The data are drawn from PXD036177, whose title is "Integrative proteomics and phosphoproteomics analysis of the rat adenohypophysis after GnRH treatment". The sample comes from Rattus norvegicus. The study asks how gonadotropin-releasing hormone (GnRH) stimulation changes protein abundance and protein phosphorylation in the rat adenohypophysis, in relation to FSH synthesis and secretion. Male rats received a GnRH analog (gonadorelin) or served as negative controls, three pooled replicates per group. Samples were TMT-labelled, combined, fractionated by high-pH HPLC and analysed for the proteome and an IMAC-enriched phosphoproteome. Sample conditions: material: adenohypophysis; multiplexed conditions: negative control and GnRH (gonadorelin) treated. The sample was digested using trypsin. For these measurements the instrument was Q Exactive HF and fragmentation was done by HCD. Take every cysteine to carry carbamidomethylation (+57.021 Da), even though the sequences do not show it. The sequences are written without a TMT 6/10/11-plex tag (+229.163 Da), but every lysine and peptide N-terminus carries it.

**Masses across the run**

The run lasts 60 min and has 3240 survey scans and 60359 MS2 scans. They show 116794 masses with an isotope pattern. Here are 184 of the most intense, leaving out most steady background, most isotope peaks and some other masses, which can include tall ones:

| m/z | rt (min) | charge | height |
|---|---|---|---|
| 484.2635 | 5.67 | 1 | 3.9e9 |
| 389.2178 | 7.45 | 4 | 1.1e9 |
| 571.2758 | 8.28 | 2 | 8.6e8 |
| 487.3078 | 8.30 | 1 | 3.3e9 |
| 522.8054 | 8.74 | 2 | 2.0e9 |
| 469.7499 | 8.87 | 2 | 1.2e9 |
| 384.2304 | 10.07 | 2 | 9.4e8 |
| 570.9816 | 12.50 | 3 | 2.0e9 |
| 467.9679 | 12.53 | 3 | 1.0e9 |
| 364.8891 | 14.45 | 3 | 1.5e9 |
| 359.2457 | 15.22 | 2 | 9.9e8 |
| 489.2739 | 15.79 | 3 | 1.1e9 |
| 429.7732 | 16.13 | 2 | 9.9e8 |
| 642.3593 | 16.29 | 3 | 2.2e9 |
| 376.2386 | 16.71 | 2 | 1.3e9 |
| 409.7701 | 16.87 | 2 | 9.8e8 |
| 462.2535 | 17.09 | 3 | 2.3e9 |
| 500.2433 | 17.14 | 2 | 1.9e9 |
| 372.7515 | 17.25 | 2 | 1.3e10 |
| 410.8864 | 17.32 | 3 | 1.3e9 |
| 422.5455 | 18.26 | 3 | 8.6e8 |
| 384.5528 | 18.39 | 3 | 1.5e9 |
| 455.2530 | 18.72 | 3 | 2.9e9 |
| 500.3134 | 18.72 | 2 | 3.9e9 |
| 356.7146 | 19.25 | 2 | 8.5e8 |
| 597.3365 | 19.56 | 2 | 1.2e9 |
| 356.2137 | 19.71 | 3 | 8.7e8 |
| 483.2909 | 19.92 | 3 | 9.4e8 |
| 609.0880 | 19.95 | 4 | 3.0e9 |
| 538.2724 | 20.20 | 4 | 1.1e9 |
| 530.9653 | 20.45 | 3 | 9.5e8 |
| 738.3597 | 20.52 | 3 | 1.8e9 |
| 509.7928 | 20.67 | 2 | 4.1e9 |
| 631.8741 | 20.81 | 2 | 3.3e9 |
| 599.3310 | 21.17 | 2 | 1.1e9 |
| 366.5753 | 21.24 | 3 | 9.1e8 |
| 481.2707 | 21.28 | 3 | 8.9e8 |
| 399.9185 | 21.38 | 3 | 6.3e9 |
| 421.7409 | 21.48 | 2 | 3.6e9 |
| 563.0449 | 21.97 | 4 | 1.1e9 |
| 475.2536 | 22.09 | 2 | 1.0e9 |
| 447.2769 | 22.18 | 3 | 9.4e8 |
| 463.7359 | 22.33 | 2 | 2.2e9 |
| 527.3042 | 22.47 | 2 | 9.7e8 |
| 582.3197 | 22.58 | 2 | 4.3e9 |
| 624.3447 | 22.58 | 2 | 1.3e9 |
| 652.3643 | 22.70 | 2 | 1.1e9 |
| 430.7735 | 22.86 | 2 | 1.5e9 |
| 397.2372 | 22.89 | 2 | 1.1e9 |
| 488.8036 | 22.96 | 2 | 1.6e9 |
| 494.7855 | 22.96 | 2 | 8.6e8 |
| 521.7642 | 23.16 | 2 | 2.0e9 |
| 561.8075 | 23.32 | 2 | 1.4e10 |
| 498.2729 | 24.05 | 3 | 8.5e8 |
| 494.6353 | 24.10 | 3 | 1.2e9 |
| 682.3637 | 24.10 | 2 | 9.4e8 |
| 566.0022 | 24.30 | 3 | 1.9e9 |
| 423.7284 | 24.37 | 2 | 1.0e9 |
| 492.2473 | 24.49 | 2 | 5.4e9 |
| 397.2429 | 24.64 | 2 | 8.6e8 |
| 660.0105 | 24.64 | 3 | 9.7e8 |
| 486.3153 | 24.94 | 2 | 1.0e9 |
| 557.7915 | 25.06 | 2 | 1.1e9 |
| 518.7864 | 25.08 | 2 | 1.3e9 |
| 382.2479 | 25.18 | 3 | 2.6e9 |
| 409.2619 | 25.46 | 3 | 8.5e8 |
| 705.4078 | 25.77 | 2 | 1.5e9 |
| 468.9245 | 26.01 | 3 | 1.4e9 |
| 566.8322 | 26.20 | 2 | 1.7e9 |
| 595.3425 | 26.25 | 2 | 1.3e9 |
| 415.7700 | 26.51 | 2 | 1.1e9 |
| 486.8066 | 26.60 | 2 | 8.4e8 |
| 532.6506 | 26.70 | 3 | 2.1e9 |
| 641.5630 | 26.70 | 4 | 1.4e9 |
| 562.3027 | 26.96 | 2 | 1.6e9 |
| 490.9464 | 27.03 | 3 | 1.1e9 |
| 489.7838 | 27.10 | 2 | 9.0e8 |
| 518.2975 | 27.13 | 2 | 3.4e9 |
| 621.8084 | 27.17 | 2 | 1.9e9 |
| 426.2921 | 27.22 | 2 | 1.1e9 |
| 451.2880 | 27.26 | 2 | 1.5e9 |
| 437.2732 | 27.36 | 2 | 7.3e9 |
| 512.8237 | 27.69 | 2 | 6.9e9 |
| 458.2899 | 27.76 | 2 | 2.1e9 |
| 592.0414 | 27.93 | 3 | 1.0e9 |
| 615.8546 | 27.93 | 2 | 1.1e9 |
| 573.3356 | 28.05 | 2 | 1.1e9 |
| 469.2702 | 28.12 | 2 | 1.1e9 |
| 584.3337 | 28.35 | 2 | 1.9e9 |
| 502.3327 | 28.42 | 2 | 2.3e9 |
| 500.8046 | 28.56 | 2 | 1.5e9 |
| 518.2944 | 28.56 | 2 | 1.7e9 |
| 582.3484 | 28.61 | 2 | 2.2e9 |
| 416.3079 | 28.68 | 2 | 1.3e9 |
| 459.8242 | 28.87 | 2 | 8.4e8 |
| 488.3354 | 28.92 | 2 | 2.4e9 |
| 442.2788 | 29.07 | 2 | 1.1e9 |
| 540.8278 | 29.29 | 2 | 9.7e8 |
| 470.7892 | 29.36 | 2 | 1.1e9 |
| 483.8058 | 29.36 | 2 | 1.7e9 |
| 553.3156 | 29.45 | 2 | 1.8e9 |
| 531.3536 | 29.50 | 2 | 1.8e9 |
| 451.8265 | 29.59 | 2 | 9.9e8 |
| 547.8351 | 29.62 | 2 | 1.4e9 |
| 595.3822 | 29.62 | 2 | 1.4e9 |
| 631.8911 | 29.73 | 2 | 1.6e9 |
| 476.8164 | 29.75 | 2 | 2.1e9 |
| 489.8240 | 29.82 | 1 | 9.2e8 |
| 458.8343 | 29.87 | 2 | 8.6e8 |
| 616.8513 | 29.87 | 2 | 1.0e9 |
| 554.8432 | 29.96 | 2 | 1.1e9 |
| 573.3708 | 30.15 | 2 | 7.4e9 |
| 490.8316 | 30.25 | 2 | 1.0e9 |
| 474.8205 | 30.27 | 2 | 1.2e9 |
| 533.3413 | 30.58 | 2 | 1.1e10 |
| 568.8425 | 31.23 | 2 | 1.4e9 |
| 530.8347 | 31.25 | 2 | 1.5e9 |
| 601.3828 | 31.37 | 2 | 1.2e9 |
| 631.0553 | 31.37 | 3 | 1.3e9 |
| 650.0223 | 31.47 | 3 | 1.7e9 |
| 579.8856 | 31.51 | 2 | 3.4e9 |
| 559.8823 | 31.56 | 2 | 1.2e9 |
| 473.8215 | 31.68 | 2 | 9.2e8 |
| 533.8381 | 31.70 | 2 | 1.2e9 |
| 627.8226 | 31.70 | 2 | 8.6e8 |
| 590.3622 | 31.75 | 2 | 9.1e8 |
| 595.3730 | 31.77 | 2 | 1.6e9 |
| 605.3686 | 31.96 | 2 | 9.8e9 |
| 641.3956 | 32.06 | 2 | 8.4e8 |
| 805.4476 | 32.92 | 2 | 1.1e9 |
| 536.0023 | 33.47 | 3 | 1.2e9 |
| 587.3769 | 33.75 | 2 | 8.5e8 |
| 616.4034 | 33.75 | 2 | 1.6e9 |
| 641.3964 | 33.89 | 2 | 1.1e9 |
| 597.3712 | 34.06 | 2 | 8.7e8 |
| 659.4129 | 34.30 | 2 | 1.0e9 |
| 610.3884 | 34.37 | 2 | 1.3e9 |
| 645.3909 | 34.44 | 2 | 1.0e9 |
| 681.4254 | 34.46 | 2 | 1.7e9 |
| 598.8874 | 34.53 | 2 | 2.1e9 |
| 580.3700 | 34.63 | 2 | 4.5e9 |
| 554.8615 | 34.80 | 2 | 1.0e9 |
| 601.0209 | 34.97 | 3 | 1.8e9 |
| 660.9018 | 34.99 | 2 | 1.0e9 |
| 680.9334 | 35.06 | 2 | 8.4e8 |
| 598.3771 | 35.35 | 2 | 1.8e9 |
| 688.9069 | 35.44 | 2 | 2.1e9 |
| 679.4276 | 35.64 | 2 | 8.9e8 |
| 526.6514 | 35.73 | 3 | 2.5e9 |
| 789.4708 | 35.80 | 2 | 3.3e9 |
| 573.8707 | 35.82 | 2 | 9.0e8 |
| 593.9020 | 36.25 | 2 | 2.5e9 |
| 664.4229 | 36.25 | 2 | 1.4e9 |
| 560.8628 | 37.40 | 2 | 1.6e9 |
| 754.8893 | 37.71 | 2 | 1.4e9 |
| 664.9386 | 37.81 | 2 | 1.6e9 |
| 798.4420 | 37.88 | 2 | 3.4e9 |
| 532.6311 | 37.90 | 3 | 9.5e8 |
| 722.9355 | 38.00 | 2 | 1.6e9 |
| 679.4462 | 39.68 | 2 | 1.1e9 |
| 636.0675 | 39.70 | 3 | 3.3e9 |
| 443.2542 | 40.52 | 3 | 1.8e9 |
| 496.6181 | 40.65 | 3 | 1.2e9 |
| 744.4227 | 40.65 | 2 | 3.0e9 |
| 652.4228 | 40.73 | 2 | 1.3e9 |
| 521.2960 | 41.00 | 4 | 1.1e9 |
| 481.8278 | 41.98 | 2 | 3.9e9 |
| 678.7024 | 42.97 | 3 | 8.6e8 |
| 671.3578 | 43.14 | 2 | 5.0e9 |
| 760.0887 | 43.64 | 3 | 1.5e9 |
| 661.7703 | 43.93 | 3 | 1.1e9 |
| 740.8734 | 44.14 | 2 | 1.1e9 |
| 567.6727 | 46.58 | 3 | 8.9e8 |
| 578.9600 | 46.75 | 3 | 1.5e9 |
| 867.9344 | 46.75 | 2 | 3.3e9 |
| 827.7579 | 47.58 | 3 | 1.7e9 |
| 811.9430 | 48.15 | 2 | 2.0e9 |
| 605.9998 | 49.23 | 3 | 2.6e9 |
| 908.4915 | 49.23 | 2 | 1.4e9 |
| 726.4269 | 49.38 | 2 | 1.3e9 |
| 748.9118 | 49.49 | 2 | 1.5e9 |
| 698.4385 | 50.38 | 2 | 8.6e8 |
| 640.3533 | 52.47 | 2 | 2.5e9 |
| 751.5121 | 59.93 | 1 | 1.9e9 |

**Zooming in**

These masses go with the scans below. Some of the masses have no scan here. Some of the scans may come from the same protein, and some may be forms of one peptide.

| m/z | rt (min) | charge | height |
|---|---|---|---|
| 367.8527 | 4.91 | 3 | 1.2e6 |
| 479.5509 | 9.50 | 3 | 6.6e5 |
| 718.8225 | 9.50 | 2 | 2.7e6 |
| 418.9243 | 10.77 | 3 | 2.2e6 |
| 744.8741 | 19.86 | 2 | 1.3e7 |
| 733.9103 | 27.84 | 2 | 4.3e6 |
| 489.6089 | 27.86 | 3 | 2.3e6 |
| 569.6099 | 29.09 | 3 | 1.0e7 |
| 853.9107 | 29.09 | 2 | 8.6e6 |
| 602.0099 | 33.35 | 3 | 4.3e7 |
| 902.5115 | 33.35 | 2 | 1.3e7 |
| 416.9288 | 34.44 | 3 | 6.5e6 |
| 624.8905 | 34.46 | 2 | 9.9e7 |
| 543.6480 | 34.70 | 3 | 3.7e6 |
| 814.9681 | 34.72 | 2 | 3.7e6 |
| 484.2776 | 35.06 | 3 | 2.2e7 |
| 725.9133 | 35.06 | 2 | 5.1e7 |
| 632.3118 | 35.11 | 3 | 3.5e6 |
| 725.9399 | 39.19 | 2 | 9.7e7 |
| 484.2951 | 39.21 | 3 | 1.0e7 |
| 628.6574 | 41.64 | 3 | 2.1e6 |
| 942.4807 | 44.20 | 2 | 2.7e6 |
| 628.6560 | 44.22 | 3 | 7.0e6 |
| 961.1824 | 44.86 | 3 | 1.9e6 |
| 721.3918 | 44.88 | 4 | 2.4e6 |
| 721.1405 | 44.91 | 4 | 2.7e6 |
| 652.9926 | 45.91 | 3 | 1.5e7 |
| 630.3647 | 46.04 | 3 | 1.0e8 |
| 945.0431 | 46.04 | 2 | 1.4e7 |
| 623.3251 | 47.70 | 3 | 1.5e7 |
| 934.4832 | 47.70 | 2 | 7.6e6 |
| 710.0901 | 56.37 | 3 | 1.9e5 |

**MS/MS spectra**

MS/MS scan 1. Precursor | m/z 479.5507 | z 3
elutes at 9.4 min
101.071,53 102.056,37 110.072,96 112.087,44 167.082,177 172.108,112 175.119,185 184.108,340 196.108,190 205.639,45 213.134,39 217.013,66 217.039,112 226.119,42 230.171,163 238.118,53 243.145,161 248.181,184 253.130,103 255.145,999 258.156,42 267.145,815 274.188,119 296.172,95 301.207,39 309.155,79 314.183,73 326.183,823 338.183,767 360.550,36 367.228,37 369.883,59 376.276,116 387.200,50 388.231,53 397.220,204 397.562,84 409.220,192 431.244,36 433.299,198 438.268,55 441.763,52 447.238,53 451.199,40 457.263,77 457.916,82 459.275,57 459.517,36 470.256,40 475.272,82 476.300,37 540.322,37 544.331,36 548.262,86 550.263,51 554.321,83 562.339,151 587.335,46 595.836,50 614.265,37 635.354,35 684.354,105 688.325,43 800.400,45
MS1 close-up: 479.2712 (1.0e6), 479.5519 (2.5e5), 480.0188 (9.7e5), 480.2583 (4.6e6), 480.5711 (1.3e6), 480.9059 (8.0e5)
Possible peptides:
1. SGTM[+15.9949]NSYEM[+15.9949]R	90%
Source protein: Calpain-2 catalytic subunit (Capn2, Q07009)
Marked peaks:
m/z 102.056: immonium E
m/z 112.087: immonium R-NH3
m/z 175.119: y1
m/z 230.171: tag ion
m/z 258.156: y2-CH4SO
m/z 387.200: y3-CH4SO
m/z 451.199: y3
m/z 457.263: b3-H2O
m/z 475.272: b3
m/z 550.263: y4-CH4SO
m/z 614.265: y4

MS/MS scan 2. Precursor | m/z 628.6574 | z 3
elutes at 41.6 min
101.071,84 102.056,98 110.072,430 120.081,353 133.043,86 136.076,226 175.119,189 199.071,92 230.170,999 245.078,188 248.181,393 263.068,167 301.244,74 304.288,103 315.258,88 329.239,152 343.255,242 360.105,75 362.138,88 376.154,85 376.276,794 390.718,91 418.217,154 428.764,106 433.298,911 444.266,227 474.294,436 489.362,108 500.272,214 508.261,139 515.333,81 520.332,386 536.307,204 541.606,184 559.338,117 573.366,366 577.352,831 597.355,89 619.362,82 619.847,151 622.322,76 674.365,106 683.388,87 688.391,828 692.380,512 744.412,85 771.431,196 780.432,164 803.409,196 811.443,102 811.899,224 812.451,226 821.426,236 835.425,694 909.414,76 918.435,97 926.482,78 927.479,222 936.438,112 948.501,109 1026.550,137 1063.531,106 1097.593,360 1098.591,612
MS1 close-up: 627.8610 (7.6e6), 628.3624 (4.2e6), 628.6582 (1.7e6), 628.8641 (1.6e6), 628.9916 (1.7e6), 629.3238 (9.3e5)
Possible peptides:
1. IMVDM[+15.9949]LDEDGSGK	99%
Source protein: Calpain-2 catalytic subunit (Capn2, Q07009)
Marked peaks:
m/z 102.056: immonium E
m/z 230.170: tag ion
m/z 245.078: internal DE
m/z 263.068: internal DM[+15.9949]
m/z 315.258: a1
m/z 343.255: b1
m/z 360.105: internal DED
m/z 362.138: internal VDM[+15.9949]
m/z 376.154: internal DM[+15.9949]L
m/z 376.276: y1
m/z 433.298: y2
m/z 474.294: b2
m/z 520.332: y3
m/z 559.338: y4-H2O
m/z 573.366: b3
m/z 577.352: y4
m/z 674.365: y5-H2O
m/z 688.391: b4
m/z 692.380: y5
m/z 771.431: b5-CH4SO
m/z 803.409: y6-H2O
m/z 821.426: y6
m/z 835.425: b5
m/z 918.435: y7-H2O
m/z 936.438: y7
m/z 948.501: b6
m/z 1063.531: b7

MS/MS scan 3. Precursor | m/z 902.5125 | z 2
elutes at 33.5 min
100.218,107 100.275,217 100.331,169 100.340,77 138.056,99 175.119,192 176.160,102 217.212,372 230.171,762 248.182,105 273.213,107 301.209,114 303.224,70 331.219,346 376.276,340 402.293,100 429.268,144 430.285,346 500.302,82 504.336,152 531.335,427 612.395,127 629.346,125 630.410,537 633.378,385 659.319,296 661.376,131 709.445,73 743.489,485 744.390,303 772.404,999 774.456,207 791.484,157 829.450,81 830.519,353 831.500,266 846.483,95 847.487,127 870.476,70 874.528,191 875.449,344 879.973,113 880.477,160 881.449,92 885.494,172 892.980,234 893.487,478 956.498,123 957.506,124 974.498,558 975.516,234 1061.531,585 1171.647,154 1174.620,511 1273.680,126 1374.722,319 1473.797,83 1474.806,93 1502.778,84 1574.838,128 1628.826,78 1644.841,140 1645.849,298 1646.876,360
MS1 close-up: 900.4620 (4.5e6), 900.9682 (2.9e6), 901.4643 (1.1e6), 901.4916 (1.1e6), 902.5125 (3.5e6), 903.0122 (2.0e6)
Possible peptides:
1. TVTVISPEDEQK	99%
Source protein: SBF1/SBF2 domain-containing protein (6430548M08Rikl, A6IZL7)
Marked peaks:
m/z 230.171: tag ion
m/z 303.224: a1
m/z 331.219: b1
m/z 376.276: y1
m/z 402.293: a2
m/z 430.285: b2
m/z 504.336: y2
m/z 531.335: b3
m/z 612.395: b4-H2O
m/z 630.410: b4
m/z 633.378: y3
m/z 743.489: b5
m/z 830.519: b6
m/z 956.498: y6-H2O
m/z 957.506: y6-H2O 13C
m/z 974.498: y6
m/z 1061.531: y7
m/z 1171.647: b9
m/z 1174.620: y8
m/z 1273.680: y9
m/z 1374.722: y10
m/z 1473.797: y11
m/z 1474.806: y11 13C

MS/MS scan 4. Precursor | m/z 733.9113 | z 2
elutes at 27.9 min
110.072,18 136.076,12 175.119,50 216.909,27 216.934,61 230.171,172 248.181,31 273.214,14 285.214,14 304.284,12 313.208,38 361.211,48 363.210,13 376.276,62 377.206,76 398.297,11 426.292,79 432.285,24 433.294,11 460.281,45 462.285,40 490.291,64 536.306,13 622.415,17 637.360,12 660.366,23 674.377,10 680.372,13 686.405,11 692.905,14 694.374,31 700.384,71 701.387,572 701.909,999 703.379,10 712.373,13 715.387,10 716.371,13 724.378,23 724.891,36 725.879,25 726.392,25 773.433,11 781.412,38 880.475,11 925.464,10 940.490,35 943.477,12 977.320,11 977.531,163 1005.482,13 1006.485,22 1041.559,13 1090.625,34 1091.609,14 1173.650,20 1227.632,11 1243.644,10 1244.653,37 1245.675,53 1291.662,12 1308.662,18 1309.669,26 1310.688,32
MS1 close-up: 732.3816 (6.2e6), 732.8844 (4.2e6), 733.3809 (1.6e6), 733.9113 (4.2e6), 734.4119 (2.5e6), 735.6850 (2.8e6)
Possible peptides:
1. M[+15.9949]LPVSGTCK	99%
Source protein: THUMP domain containing 1 (AABR07005588.1, A0ABK0LET2)
Marked peaks:
m/z 230.171: tag ion
m/z 376.276: y1
m/z 377.206: b1
m/z 426.292: b2-CH4SO
m/z 490.291: b2
m/z 536.306: y2
m/z 622.415: b4-CH4SO
m/z 637.360: y3
m/z 686.405: b4
m/z 694.374: y4
m/z 701.909: precursor-CH4SO 2+
m/z 724.891: precursor-H2O 2+
m/z 773.433: b5
m/z 781.412: y5
m/z 880.475: y6
m/z 977.531: y7
m/z 1090.625: y8

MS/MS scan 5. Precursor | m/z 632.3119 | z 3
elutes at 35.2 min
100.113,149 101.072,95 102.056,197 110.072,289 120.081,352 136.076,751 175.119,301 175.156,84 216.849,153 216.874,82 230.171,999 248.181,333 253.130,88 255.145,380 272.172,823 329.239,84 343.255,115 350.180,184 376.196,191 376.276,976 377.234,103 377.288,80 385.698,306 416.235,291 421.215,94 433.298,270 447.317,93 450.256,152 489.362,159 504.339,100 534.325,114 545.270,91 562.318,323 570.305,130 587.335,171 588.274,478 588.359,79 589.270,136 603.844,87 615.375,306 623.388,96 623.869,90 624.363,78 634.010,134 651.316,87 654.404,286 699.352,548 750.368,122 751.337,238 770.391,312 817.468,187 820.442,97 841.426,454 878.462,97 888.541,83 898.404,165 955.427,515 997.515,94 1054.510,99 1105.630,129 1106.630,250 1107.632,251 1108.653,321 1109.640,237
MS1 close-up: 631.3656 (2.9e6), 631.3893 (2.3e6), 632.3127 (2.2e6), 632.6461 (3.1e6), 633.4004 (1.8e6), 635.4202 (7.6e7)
Possible peptides:
1. ADPGEAAVGFYPDNSR	99%
Source protein: Ankyrin repeat and LEM domain-containing protein 2 (Ankle2, Q7TP65)
Marked peaks:
m/z 102.056: immonium E
m/z 120.081: immonium F
m/z 136.076: immonium Y
m/z 175.119: y1
m/z 230.171: tag ion
m/z 376.196: y3
m/z 416.235: b2
m/z 570.305: b4
m/z 588.274: y5
m/z 699.352: b5
m/z 751.337: y6
m/z 770.391: b6
m/z 841.426: b7
m/z 898.404: y7
m/z 955.427: y8
m/z 997.515: b9

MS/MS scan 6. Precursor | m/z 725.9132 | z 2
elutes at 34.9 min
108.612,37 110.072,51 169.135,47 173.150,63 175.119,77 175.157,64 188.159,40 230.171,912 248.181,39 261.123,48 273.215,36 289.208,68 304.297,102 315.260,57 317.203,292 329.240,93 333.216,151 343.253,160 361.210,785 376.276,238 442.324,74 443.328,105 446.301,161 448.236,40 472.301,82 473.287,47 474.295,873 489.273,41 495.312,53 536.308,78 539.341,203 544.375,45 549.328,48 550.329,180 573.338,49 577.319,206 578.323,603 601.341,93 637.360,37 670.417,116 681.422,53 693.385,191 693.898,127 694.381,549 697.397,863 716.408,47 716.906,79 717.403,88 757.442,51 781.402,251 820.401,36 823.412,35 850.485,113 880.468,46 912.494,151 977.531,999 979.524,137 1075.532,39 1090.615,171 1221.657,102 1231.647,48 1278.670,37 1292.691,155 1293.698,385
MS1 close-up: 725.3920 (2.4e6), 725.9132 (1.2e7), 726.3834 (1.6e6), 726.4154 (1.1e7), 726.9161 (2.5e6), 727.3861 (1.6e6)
Against scan 4, this peptide measures about 16.00 Da lighter. Recurring here: scan 4's y1, y2, y3, y4, y5, y6, y7 and y8. Shifted by that mass: that scan's b1 to 361.210, b2 to 474.295, b4 to 670.417, b5 to 757.442.
Possible peptides:
1. MLPVSGTCK	99%
Source protein: THUMP domain containing 1 (AABR07005588.1, A0ABK0LET2)
Marked peaks:
m/z 230.171: tag ion
m/z 333.216: a1
m/z 361.210: b1
m/z 376.276: y1
m/z 446.301: a2
m/z 474.295: b2
m/z 489.273: y7 2+
m/z 536.308: y2
m/z 637.360: y3
m/z 670.417: b4
m/z 694.381: y4
m/z 716.906: precursor-H2O 2+
m/z 717.403: precursor-NH3 2+
m/z 757.442: b5
m/z 781.402: y5
m/z 880.468: y6
m/z 977.531: y7
m/z 1075.532: b8
m/z 1090.615: y8

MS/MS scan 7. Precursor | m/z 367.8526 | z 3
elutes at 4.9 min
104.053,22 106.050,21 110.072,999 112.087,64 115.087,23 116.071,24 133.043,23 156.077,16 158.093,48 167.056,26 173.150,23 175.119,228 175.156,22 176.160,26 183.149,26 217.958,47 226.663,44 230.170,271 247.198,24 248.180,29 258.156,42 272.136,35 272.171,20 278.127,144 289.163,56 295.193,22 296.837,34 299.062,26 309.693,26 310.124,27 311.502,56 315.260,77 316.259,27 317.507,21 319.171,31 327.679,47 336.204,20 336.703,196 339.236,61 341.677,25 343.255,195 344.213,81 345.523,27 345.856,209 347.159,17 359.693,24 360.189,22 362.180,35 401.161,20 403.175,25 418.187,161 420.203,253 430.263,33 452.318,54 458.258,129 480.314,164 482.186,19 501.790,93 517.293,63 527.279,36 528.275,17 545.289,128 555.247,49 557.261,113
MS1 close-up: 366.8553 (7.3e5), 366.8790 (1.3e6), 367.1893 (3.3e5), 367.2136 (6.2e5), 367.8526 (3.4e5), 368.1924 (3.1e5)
Possible peptides:
1. NNSHMNR	99%
Source protein: THUMP domain containing 1 (AABR07005588.1, A0ABK0LET2)
Marked peaks:
m/z 104.053: immonium M
m/z 110.072: immonium H
m/z 112.087: immonium R-NH3
m/z 158.093: y1-NH3
m/z 175.119: y1
m/z 230.170: tag ion
m/z 272.136: y2-NH3
m/z 289.163: y2
m/z 341.677: b4 2+
m/z 344.213: b1
m/z 362.180: precursor-NH3 3+
m/z 403.175: y3-NH3
m/z 420.203: y3
m/z 430.263: a2
m/z 458.258: b2
m/z 517.293: a3
m/z 527.279: b3-H2O
m/z 545.289: b3
m/z 557.261: y4

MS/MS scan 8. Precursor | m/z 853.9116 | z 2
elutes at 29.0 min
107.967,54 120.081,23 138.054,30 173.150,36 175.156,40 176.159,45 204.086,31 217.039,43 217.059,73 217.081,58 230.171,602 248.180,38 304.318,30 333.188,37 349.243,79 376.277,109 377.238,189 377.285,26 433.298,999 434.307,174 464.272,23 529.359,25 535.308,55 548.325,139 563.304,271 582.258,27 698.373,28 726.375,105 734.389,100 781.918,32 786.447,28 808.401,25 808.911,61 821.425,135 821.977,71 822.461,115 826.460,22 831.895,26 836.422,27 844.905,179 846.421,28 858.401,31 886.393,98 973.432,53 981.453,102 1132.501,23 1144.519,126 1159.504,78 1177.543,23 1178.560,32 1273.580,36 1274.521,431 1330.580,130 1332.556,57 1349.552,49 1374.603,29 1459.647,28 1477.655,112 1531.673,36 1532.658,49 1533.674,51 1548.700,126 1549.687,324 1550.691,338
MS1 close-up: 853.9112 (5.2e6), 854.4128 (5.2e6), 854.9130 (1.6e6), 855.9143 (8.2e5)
Possible peptides:
1. FGEYCSGEDGK	99%
Source protein: SBF1/SBF2 domain-containing protein (6430548M08Rikl, A6IZL7)
Marked peaks:
m/z 120.081: immonium F
m/z 230.171: tag ion
m/z 349.243: a1
m/z 376.277: y1
m/z 377.238: b1
m/z 433.298: y2
m/z 535.308: a3
m/z 548.325: y3
m/z 563.304: b3
m/z 734.389: y5
m/z 821.425: y6
m/z 844.905: precursor-H2O 2+
m/z 858.401: a5
m/z 886.393: b5
m/z 973.432: b6
m/z 981.453: y7
m/z 1144.519: y8
m/z 1159.504: b8
m/z 1274.521: b9
m/z 1330.580: y10

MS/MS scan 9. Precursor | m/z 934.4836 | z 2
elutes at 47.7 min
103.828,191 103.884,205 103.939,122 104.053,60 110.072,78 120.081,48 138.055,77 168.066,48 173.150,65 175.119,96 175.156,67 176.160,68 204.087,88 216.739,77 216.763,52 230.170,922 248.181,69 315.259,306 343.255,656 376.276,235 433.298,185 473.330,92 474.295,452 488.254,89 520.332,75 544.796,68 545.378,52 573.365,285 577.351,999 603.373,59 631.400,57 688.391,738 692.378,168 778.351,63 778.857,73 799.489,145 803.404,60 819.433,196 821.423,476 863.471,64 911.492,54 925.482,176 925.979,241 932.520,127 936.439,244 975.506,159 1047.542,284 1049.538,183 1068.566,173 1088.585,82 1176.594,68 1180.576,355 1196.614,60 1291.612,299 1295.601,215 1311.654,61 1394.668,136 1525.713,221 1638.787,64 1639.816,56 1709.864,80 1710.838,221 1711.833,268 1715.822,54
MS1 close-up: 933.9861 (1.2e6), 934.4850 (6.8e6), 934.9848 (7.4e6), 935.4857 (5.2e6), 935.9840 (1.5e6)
Against scan 2, the neutral mass is about 16.00 Da lighter. The peaks in common include scan 2's b3, b4, y1, y2, y3, y4, y5 and y6. Shifted by that mass: that scan's b5 to 819.433, b6 to 932.520, b7 to 1047.542.
Possible peptides:
1. IMVDMLDEDGSGK	99%
Source protein: Calpain-2 catalytic subunit (Capn2, Q07009)
Marked peaks:
m/z 104.053: immonium M
m/z 230.170: tag ion
m/z 315.259: a1
m/z 343.255: b1
m/z 376.276: y1
m/z 433.298: y2
m/z 474.295: b2
m/z 520.332: y3
m/z 573.365: b3
m/z 577.351: y4
m/z 688.391: b4
m/z 692.378: y5
m/z 803.404: y6-H2O
m/z 819.433: b5
m/z 821.423: y6
m/z 925.482: precursor-H2O 2+
m/z 925.979: precursor-H2O 2+ 13C
m/z 932.520: b6
m/z 1047.542: b7
m/z 1049.538: y8
m/z 1176.594: b8
m/z 1180.576: y9
m/z 1291.612: b9
m/z 1295.601: y10
m/z 1394.668: y11
m/z 1525.713: y12

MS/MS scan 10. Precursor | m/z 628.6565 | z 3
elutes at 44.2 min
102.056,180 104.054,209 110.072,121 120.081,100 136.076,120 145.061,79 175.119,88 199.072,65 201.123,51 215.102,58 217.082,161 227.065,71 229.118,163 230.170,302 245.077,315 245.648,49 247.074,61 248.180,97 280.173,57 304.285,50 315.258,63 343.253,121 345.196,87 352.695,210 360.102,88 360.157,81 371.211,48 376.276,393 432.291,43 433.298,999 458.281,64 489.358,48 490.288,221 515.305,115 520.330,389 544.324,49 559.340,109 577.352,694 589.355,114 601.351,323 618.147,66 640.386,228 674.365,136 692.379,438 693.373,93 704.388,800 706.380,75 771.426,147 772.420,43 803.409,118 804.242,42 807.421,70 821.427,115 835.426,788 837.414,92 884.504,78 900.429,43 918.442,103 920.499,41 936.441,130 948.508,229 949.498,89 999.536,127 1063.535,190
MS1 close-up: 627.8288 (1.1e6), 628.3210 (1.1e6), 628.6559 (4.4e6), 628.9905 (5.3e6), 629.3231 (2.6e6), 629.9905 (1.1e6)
The same precursor as scan 2, but 3 min later. A modification may sit on another residue here, which would move the fragments between the two sites. Recurring here: that scan's b7, y1, y2, y3, y4, y5, y6 and y7.
Possible peptides:
1. IM[+15.9949]VDMLDEDGSGK	99%
Source protein: Calpain-2 catalytic subunit (Capn2, Q07009)
Marked peaks:
m/z 102.056: immonium E
m/z 104.054: immonium M
m/z 145.061: internal GS
m/z 201.123: internal LD-CO
m/z 215.102: internal VD
m/z 217.082: internal DE-CO
m/z 227.065: internal DE-H2O
m/z 229.118: internal LD
m/z 230.170: tag ion
m/z 245.077: internal DE
m/z 247.074: internal DM
m/z 280.173: y4-H2O 2+
m/z 315.258: a1
m/z 343.253: b1
m/z 360.102: internal DED
m/z 360.157: internal DML
m/z 376.276: y1
m/z 433.298: y2
m/z 490.288: b2
m/z 520.330: y3
m/z 559.340: y4-H2O
m/z 577.352: y4
m/z 589.355: b3
m/z 640.386: b4-CH4SO
m/z 674.365: y5-H2O
m/z 692.379: y5
m/z 704.388: b4
m/z 771.426: b5-CH4SO
m/z 803.409: y6-H2O
m/z 821.427: y6
m/z 835.426: b5
m/z 918.442: y7-H2O
m/z 936.441: y7
m/z 948.508: b6
m/z 999.536: b7-CH4SO
m/z 1063.535: b7

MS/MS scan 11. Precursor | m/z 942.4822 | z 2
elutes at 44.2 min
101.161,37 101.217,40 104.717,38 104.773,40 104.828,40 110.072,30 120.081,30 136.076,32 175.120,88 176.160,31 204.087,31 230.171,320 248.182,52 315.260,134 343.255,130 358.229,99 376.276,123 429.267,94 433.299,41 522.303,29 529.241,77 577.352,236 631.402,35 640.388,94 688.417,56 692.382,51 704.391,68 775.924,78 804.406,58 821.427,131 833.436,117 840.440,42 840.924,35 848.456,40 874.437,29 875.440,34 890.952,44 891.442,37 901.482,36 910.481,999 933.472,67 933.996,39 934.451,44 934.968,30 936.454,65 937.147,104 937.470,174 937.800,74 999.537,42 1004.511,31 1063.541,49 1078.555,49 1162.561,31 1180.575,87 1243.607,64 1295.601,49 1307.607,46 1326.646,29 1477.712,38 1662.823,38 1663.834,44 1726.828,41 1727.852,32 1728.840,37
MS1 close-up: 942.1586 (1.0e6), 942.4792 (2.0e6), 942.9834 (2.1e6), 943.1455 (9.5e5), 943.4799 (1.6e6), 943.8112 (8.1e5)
Same neutral mass as scan 2, in a different charge state, but 3 min later. A modification may sit on another residue here, which would move the fragments between the two sites. Shared peaks include that scan's b1, b7, y1, y2, y4, y5, y6 and y7.
Possible peptides:
1. IM[+15.9949]VDMLDEDGSGK	99%
Source protein: Calpain-2 catalytic subunit (Capn2, Q07009)
Marked peaks:
m/z 230.171: tag ion
m/z 315.260: a1
m/z 343.255: b1
m/z 376.276: y1
m/z 433.299: y2
m/z 577.352: y4
m/z 640.388: b4-CH4SO
m/z 692.382: y5
m/z 704.391: b4
m/z 804.406: y6-NH3
m/z 821.427: y6
m/z 910.481: precursor-CH4SO 2+
m/z 933.472: precursor-H2O 2+
m/z 936.454: y7
m/z 999.537: b7-CH4SO
m/z 1063.541: b7
m/z 1162.561: y9-H2O
m/z 1180.575: y9
m/z 1243.607: b9-CH4SO
m/z 1295.601: y10
m/z 1307.607: b9
m/z 1477.712: y12-CH4SO

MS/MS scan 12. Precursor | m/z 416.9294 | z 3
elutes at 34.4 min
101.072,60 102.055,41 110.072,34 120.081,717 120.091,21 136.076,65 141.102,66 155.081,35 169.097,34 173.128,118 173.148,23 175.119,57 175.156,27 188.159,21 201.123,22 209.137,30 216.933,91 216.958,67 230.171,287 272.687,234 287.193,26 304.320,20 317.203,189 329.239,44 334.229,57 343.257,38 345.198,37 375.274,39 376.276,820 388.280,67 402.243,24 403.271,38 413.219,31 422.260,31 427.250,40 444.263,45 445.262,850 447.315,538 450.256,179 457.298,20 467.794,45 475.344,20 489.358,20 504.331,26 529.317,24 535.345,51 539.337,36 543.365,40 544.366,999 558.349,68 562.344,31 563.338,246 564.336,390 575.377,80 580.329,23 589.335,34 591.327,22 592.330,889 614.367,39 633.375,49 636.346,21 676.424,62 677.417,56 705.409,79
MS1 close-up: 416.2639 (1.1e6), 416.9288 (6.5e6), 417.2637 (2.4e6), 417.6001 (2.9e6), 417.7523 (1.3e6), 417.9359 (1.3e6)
Possible peptides:
1. SQFLPAK	95%
Source protein: THUMP domain containing 1 (AABR07005588.1, A0ABK0LET2)
Marked peaks:
m/z 101.072: immonium Q
m/z 120.081: immonium F
m/z 141.102: internal PA-CO
m/z 169.097: internal PA
m/z 230.171: tag ion
m/z 272.687: y3 2+
m/z 317.203: b1
m/z 376.276: y1
m/z 427.250: b2-H2O
m/z 445.262: b2
m/z 447.315: y2
m/z 544.366: y3
m/z 564.336: a3
m/z 592.330: b3
m/z 677.417: a4
m/z 705.409: b4

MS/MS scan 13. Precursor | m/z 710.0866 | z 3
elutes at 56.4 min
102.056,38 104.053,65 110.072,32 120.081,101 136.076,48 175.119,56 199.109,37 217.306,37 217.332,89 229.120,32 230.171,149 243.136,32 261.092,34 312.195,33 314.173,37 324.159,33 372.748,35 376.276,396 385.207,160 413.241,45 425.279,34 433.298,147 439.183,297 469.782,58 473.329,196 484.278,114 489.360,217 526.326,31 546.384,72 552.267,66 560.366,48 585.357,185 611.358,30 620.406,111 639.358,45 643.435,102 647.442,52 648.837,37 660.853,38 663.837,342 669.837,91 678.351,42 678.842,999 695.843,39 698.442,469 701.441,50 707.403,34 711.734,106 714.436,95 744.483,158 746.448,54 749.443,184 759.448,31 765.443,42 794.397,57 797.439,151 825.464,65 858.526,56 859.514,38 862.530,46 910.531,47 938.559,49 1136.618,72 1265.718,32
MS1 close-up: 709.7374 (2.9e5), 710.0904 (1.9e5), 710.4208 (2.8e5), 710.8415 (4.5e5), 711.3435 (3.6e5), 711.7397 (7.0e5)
Possible peptides:
1. QLPQEIIFLAWSPK	90%
Source protein: Anaphase-promoting complex subunit 4 (Anapc4, A0ABK0LM14)
Marked peaks:
m/z 102.056: immonium E
m/z 120.081: immonium F
m/z 230.171: tag ion
m/z 376.276: y1
m/z 473.329: y2
m/z 560.366: y3
m/z 746.448: y4
m/z 825.464: b5
m/z 938.559: b6

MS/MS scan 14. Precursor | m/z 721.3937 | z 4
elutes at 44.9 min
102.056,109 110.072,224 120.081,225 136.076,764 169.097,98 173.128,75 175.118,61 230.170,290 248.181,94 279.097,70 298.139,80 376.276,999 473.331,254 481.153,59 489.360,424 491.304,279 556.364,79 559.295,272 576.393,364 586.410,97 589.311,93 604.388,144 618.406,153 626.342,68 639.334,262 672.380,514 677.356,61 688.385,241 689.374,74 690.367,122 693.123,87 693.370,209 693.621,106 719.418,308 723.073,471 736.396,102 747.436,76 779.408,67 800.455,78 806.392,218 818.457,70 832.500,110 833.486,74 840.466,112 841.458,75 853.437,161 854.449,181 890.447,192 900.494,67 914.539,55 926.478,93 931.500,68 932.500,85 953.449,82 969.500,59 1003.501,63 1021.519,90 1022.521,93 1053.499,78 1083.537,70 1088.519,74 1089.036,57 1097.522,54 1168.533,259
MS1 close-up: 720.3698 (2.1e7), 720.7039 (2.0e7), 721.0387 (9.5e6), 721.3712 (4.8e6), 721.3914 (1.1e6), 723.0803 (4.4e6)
Possible peptides:
1. DVDLPAENYEKDEESLSLK picked at isotope +1	98%
Source protein: Multiple PDZ domain protein (Mpdz, O55164)
Marked peaks:
m/z 102.056: immonium E
m/z 136.076: immonium Y
m/z 230.170: tag ion
m/z 298.139: internal PAE
m/z 376.276: y1
m/z 489.360: y2
m/z 559.295: b3
m/z 576.393: y3
m/z 672.380: b4
m/z 818.457: y10 2+
m/z 840.466: b6
m/z 969.500: b7
m/z 1021.519: y13 2+
m/z 1053.499: b14 2+
m/z 1083.537: b8
m/z 1088.519: b15-NH3 2+

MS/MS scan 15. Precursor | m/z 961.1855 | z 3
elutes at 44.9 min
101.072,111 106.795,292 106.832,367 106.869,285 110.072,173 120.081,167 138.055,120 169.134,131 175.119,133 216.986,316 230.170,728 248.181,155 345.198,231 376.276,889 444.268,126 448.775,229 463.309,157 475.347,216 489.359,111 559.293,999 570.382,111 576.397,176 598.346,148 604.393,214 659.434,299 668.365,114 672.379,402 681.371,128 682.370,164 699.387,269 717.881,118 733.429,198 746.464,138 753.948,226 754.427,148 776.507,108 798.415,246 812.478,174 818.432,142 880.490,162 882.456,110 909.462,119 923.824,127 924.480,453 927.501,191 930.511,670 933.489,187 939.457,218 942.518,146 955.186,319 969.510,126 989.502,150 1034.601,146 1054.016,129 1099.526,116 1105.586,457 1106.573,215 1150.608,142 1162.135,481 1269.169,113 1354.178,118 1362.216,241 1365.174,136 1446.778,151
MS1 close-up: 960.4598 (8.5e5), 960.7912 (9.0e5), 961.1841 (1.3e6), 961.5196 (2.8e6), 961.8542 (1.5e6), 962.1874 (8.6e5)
Possible peptides:
1. DVDLPAENYEKDEESLSLK	99%
Source protein: Multiple PDZ domain protein (Mpdz, O55164)
Marked peaks:
m/z 230.170: tag ion
m/z 345.198: b1
m/z 376.276: y1
m/z 444.268: b2
m/z 489.359: y2
m/z 559.293: b3
m/z 576.397: y3
m/z 672.379: b4
m/z 753.948: y9 2+
m/z 776.507: y5
m/z 924.480: b12 2+
m/z 955.186: precursor-H2O 3+
m/z 969.510: b7
m/z 1034.601: y7
m/z 1105.586: y15 2+
m/z 1162.135: y16 2+
m/z 1269.169: y18 2+
Probable second peptide in the scan: APEATLDQTSPVTDAEMLTDEGPSNDKGHTEENLSPVSK/5 at m/z 960.49, with y2 463.309, y4 659.434, b5 699.387, y5 746.464, b6 812.478, b7 927.501

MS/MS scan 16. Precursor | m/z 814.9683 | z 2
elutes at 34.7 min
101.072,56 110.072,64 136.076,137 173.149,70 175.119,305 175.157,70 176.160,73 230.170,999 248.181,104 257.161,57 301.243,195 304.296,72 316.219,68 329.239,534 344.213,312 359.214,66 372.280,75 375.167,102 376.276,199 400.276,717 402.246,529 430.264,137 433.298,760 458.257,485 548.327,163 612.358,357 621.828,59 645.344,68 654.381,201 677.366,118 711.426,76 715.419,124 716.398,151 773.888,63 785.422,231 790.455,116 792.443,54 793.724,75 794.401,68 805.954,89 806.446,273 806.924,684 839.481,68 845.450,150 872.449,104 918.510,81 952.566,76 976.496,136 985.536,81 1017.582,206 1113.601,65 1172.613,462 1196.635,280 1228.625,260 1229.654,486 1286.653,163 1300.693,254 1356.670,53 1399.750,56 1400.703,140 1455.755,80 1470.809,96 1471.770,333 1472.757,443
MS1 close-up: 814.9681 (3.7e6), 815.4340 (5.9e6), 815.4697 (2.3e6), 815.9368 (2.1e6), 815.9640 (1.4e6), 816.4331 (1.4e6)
Possible peptides:
1. VAPDVQIEDGK	99%
Source protein: SUMO-activating enzyme subunit 2 (Uba2, B1WC32)
Marked peaks:
m/z 101.072: immonium Q
m/z 230.170: tag ion
m/z 301.243: a1
m/z 329.239: b1
m/z 372.280: a2
m/z 376.276: y1
m/z 400.276: b2
m/z 433.298: y2
m/z 548.327: y3
m/z 612.358: b4
m/z 677.366: y4
m/z 711.426: b5
m/z 790.455: y5
m/z 805.954: precursor-H2O 2+
m/z 806.446: precursor-NH3 2+
m/z 839.481: b6
m/z 918.510: y6
m/z 952.566: b7
m/z 1017.582: y7
m/z 1196.635: b9
m/z 1229.654: y9
m/z 1300.693: y10

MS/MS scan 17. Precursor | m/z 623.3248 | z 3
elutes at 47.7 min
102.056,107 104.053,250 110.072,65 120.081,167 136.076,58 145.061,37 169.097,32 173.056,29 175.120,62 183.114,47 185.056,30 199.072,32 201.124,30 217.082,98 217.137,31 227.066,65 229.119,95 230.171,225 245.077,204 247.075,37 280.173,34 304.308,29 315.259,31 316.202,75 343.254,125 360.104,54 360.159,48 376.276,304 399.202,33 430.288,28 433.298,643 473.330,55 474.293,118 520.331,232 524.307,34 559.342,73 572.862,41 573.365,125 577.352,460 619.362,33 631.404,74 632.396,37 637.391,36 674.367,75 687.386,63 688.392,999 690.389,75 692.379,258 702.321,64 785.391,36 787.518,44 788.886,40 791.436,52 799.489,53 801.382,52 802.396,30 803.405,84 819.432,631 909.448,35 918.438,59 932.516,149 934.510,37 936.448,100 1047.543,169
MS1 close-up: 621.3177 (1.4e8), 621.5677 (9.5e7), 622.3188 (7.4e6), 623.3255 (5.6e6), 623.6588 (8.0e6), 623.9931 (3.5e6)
Same neutral mass as scan 9, in a different charge state and at about the same time. Recurring here: scan 9's b5, b6, b7, y1, y2, y3, y4 and y5.
Possible peptides:
1. IMVDMLDEDGSGK	99%
Source protein: Calpain-2 catalytic subunit (Capn2, Q07009)
Marked peaks:
m/z 102.056: immonium E
m/z 104.053: immonium M
m/z 145.061: internal GS
m/z 173.056: internal DG
m/z 201.124: internal LD-CO
m/z 217.082: internal DE-CO
m/z 227.066: internal DE-H2O
m/z 229.119: internal LD
m/z 230.171: tag ion
m/z 245.077: internal DE
m/z 247.075: internal DM
m/z 280.173: y4-H2O 2+
m/z 315.259: a1
m/z 343.254: b1
m/z 360.104: internal DED
m/z 360.159: internal DML
m/z 376.276: y1
m/z 433.298: y2
m/z 474.293: b2
m/z 520.331: y3
m/z 559.342: y4-H2O
m/z 573.365: b3
m/z 577.352: y4
m/z 674.367: y5-H2O
m/z 688.392: b4
m/z 692.379: y5
m/z 791.436: a5
m/z 803.405: y6-H2O
m/z 819.432: b5
m/z 918.438: y7-H2O
m/z 932.516: b6
m/z 936.448: y7
m/z 1047.543: b7

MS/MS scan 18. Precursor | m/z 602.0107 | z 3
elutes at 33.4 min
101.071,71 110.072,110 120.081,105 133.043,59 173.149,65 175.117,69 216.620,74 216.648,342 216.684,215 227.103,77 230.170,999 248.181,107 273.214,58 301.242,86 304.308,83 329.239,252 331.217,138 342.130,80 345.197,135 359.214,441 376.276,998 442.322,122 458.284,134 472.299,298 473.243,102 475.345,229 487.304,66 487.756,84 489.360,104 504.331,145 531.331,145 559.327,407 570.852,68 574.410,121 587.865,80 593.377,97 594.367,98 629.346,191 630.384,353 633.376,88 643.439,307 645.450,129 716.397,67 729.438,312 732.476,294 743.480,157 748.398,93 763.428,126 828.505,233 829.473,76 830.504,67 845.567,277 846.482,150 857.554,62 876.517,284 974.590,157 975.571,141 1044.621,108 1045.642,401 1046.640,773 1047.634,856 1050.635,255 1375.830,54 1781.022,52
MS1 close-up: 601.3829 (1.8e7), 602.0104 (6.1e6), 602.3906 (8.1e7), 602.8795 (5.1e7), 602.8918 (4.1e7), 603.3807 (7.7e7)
The same neutral mass as scan 3, in a different charge state and at about the same time. The peaks in common include scan 3's b1, b3, b5, b6, y1, y2 and y3.
Possible peptides:
1. TVTVISPEDEQK	99%
Source protein: SBF1/SBF2 domain-containing protein (6430548M08Rikl, A6IZL7)
Marked peaks:
m/z 101.071: immonium Q
m/z 230.170: tag ion
m/z 331.217: b1
m/z 376.276: y1
m/z 487.304: y2-NH3
m/z 487.756: y6 2+
m/z 504.331: y2
m/z 531.331: b3
m/z 633.376: y3
m/z 743.480: b5
m/z 748.398: y4
m/z 830.504: b6

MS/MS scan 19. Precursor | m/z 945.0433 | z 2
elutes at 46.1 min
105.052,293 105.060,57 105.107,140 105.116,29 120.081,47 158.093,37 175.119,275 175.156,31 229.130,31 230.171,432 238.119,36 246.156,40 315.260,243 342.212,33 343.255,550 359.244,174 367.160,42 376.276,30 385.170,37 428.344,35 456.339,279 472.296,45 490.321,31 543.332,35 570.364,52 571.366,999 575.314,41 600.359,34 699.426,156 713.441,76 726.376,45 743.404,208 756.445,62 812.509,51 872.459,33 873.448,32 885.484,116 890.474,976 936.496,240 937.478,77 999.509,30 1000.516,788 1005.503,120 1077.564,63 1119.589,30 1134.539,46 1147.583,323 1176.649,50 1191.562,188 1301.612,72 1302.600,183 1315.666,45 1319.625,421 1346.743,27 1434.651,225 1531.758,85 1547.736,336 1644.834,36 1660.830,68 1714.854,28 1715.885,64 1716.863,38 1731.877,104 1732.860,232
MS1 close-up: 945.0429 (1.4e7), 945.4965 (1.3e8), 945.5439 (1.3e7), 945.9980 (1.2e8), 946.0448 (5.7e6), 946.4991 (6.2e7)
Possible peptides:
1. ELAGIVGSLNSENK	80%
2. LEAGIVGSLNSENK	10%
Two adjacent residues could be the other way round.
Source protein: THUMP domain containing 1 (AABR07005588.1, A0ABK0LET2), if the peptide is right
Marked peaks for the leading candidate:
m/z 230.171: tag ion
m/z 359.244: y1-NH3
m/z 376.276: y1
m/z 472.296: b2
m/z 490.321: y2
m/z 543.332: b3
m/z 600.359: b4
m/z 713.441: b5
m/z 812.509: b6
m/z 1077.564: y8
m/z 1176.649: y9
m/z 1346.743: y11
Probable second peptide in the scan: ILDQGEDFPASELAR/2 at m/z 945.50, with y1 175.119, y2 246.156, b2 456.339, b3 571.366, y5 575.314, b4 699.426, y7 743.404, b5 756.445, b6 885.484, y8 890.474, b7 1000.516, y9 1005.503, y10 1134.539, b8 1147.583, y11 1191.562, b10 1315.666, y12 1319.625, y13 1434.651, b12 1531.758, y14 1547.736, b13 1644.834

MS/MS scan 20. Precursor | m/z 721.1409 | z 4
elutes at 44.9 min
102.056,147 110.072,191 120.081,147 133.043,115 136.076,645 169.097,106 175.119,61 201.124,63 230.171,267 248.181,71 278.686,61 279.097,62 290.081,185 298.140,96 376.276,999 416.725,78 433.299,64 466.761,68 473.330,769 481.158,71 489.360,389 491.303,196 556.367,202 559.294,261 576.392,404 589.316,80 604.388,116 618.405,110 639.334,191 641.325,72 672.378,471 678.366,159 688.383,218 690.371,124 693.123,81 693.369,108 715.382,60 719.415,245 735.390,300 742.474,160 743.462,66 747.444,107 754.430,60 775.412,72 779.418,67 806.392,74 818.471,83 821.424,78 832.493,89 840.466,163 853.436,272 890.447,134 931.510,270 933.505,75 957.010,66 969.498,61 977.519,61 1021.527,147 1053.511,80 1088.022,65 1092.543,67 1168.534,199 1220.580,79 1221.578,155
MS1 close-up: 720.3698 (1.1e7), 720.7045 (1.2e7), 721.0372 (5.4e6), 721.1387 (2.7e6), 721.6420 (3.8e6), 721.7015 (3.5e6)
Same neutral mass as scan 15, in a different charge state and at about the same time. Shared peaks include scan 15's b3, b4, y1, y2 and y3.
Possible peptides:
1. DVDLPAENYEKDEESLSLK	99%
Source protein: Multiple PDZ domain protein (Mpdz, O55164)
Marked peaks:
m/z 102.056: immonium E
m/z 136.076: immonium Y
m/z 230.171: tag ion
m/z 298.140: internal PAE
m/z 376.276: y1
m/z 489.360: y2
m/z 559.294: b3
m/z 576.392: y3
m/z 672.378: b4
m/z 818.471: y10 2+
m/z 840.466: b6
m/z 957.010: y12 2+
m/z 1053.511: b14 2+
m/z 1088.022: b15-H2O 2+
Probable second peptide in the scan: TVEMYPAYTEEELK/3 at m/z 721.05, with y3 618.405, b4 690.371, y4 747.444, b5 853.436, b7 1021.527

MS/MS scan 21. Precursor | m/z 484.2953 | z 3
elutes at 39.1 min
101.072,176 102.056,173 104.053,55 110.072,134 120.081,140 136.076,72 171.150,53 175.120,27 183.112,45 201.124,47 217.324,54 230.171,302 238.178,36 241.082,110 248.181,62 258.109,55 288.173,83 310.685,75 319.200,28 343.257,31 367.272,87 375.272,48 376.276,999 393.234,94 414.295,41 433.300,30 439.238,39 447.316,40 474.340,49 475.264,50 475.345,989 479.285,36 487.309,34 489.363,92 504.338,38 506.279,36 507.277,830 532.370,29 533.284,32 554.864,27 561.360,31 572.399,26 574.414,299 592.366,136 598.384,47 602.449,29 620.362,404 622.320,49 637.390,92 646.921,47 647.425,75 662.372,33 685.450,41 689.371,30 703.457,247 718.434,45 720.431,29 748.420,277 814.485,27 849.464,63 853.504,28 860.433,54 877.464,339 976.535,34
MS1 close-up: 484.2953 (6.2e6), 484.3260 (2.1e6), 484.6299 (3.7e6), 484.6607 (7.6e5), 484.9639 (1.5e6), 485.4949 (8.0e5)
Possible peptides:
1. YNLQEVVK	99%
Source protein: THUMP domain containing 1 (AABR07005588.1, A0ABK0LET2)
Marked peaks:
m/z 101.072: immonium Q
m/z 102.056: immonium E
m/z 136.076: immonium Y
m/z 230.171: tag ion
m/z 238.178: y2 2+
m/z 258.109: internal QE
m/z 376.276: y1
m/z 393.234: b1
m/z 475.345: y2
m/z 479.285: a2
m/z 507.277: b2
m/z 574.414: y3
m/z 592.366: a3
m/z 620.362: b3
m/z 685.450: y4-H2O
m/z 703.457: y4
m/z 748.420: b4
m/z 814.485: y5-NH3
m/z 849.464: a5
m/z 860.433: b5-NH3
m/z 877.464: b5
m/z 976.535: b6

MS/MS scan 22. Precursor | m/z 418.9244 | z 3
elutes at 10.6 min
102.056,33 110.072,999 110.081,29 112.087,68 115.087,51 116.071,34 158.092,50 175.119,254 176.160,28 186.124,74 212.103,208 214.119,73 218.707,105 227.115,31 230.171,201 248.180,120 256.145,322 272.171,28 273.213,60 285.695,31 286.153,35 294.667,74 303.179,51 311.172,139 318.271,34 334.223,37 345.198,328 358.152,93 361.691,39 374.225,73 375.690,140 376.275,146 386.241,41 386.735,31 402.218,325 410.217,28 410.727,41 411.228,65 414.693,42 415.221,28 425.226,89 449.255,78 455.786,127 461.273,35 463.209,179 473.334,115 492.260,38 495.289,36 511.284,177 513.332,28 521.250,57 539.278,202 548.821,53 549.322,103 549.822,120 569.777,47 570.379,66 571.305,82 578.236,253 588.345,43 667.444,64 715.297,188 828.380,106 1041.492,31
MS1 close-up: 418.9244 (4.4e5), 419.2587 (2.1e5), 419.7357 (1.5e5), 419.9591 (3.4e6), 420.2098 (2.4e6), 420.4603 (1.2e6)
Possible peptides:
1. DSRPPPK	99%
Source protein: THUMP domain containing 1 (AABR07005588.1, A0ABK0LET2)
Marked peaks:
m/z 112.087: immonium R-NH3
m/z 230.171: tag ion
m/z 285.695: y3 2+
m/z 286.153: b3-NH3 2+
m/z 294.667: b3 2+
m/z 334.223: y4 2+
m/z 345.198: b1
m/z 376.275: y1
m/z 455.786: y6 2+
m/z 473.334: y2
m/z 570.379: y3
m/z 571.305: b3-NH3
m/z 667.444: y4

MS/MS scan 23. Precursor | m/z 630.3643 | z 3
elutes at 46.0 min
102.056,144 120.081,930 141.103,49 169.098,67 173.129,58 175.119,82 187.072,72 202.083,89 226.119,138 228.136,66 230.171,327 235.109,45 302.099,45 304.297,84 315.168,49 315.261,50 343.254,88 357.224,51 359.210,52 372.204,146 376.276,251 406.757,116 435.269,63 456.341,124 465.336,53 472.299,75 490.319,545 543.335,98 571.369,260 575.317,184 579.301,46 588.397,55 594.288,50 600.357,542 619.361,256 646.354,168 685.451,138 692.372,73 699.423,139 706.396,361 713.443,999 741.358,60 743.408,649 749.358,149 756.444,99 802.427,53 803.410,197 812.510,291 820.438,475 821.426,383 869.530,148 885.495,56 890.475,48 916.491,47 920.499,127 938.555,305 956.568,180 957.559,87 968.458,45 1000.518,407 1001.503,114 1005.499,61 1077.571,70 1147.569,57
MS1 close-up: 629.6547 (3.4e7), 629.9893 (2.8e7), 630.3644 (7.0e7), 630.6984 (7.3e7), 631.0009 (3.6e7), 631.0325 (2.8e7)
Possible peptides:
1. ELAGIVGSLNSENK	99%
Source protein: THUMP domain containing 1 (AABR07005588.1, A0ABK0LET2)
Marked peaks:
m/z 102.056: immonium E
m/z 202.083: internal NS
m/z 228.136: internal LN
m/z 230.171: tag ion
m/z 315.168: internal SLN
m/z 359.210: b1
m/z 376.276: y1
m/z 472.299: b2
m/z 490.319: y2
m/z 543.335: b3
m/z 600.357: b4
m/z 619.361: y3
m/z 685.451: a5
m/z 706.396: y4
m/z 713.443: b5
m/z 802.427: y5-H2O
m/z 803.410: y5-NH3
m/z 812.510: b6
m/z 820.438: y5
m/z 869.530: b7
m/z 916.491: y6-NH3
m/z 938.555: b8-H2O
m/z 956.568: b8
m/z 1077.571: y8
Probable second peptide in the scan: ILDQGEDFPASELAR/3 at m/z 630.67, with y1 175.119, b2 456.341, b3 571.369, y5 575.317, y6 646.354, b4 699.423, y7 743.408, b5 756.444, b6 885.495, y8 890.475, b7 1000.518, y9 1005.499

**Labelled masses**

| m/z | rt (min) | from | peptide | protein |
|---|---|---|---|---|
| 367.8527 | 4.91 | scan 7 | NNSHMNR | THUMP domain containing 1 (A0ABK0LET2) |
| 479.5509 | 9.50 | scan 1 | SGTM[+15.9949]NSYEM[+15.9949]R | Capn2 |
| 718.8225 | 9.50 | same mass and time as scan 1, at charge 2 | SGTM[+15.9949]NSYEM[+15.9949]R | Capn2 |
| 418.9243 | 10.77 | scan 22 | DSRPPPK | THUMP domain containing 1 (A0ABK0LET2) |
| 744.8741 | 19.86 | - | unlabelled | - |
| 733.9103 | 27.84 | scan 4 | M[+15.9949]LPVSGTCK | THUMP domain containing 1 (A0ABK0LET2) |
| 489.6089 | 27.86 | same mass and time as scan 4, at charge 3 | M[+15.9949]LPVSGTCK | THUMP domain containing 1 (A0ABK0LET2) |
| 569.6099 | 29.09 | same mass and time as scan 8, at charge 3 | FGEYCSGEDGK | SBF1/SBF2 domain-containing protein (A6IZL7) |
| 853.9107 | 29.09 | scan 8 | FGEYCSGEDGK | SBF1/SBF2 domain-containing protein (A6IZL7) |
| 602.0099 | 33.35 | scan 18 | TVTVISPEDEQK | SBF1/SBF2 domain-containing protein (A6IZL7) |
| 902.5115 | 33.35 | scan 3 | TVTVISPEDEQK | SBF1/SBF2 domain-containing protein (A6IZL7) |
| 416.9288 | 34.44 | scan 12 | SQFLPAK | THUMP domain containing 1 (A0ABK0LET2) |
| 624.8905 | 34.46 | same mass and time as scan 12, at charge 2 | SQFLPAK | THUMP domain containing 1 (A0ABK0LET2) |
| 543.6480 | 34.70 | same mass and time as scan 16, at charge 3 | VAPDVQIEDGK | Uba2 |
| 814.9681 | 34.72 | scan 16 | VAPDVQIEDGK | Uba2 |
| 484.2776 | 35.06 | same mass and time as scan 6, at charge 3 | MLPVSGTCK | THUMP domain containing 1 (A0ABK0LET2) |
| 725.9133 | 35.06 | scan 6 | MLPVSGTCK | THUMP domain containing 1 (A0ABK0LET2) |
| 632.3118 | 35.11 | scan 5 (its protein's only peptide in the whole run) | ADPGEAAVGFYPDNSR | Ankle2 (rests on one peptide) |
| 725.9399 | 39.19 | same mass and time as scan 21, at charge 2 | YNLQEVVK | THUMP domain containing 1 (A0ABK0LET2) |
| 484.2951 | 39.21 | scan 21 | YNLQEVVK | THUMP domain containing 1 (A0ABK0LET2) |
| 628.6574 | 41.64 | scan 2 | IMVDM[+15.9949]LDEDGSGK | Capn2 |
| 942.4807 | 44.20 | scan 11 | IM[+15.9949]VDMLDEDGSGK | Capn2 |
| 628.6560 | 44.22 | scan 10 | IM[+15.9949]VDMLDEDGSGK | Capn2 |
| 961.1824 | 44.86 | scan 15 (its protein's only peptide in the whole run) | DVDLPAENYEKDEESLSLK | Mpdz (rests on one peptide) |
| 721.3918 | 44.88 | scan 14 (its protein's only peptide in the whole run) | DVDLPAENYEKDEESLSLK picked at isotope +1 | Mpdz (rests on one peptide) |
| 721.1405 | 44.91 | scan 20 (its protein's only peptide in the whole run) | DVDLPAENYEKDEESLSLK | Mpdz (rests on one peptide) |
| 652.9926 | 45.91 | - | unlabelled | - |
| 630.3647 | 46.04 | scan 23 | ELAGIVGSLNSENK | THUMP domain containing 1 (A0ABK0LET2) |
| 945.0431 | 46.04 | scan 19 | ELAGIVGSLNSENK (uncertain) | THUMP domain containing 1 (A0ABK0LET2), if the peptide is right |
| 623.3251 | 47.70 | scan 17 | IMVDMLDEDGSGK | Capn2 |
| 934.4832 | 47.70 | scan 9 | IMVDMLDEDGSGK | Capn2 |
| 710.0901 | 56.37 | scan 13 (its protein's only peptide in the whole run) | QLPQEIIFLAWSPK | Anapc4 (rests on one peptide) |

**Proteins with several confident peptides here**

- Scans 1, 2, 9, 10, 11 and 17: 2 peptides of Calpain-2 catalytic subunit (Capn2, Q07009). These scans cover residues 579-591 and 619-628 of its 700 residues.
- Scans 3, 8 and 18: 2 peptides of SBF1/SBF2 domain-containing protein (6430548M08Rikl, A6IZL7). These scans cover residues 121-131 and 270-281 of its 407 residues.
- Scans 4, 6, 7, 12, 21, 22 and 23: 6 peptides of THUMP domain containing 1 (AABR07005588.1, A0ABK0LET2). These scans cover residues 20-26, 162-170, 204-210, 216-229, 262-269 and 273-279 of its 354 residues. Scan 19 may belong here too.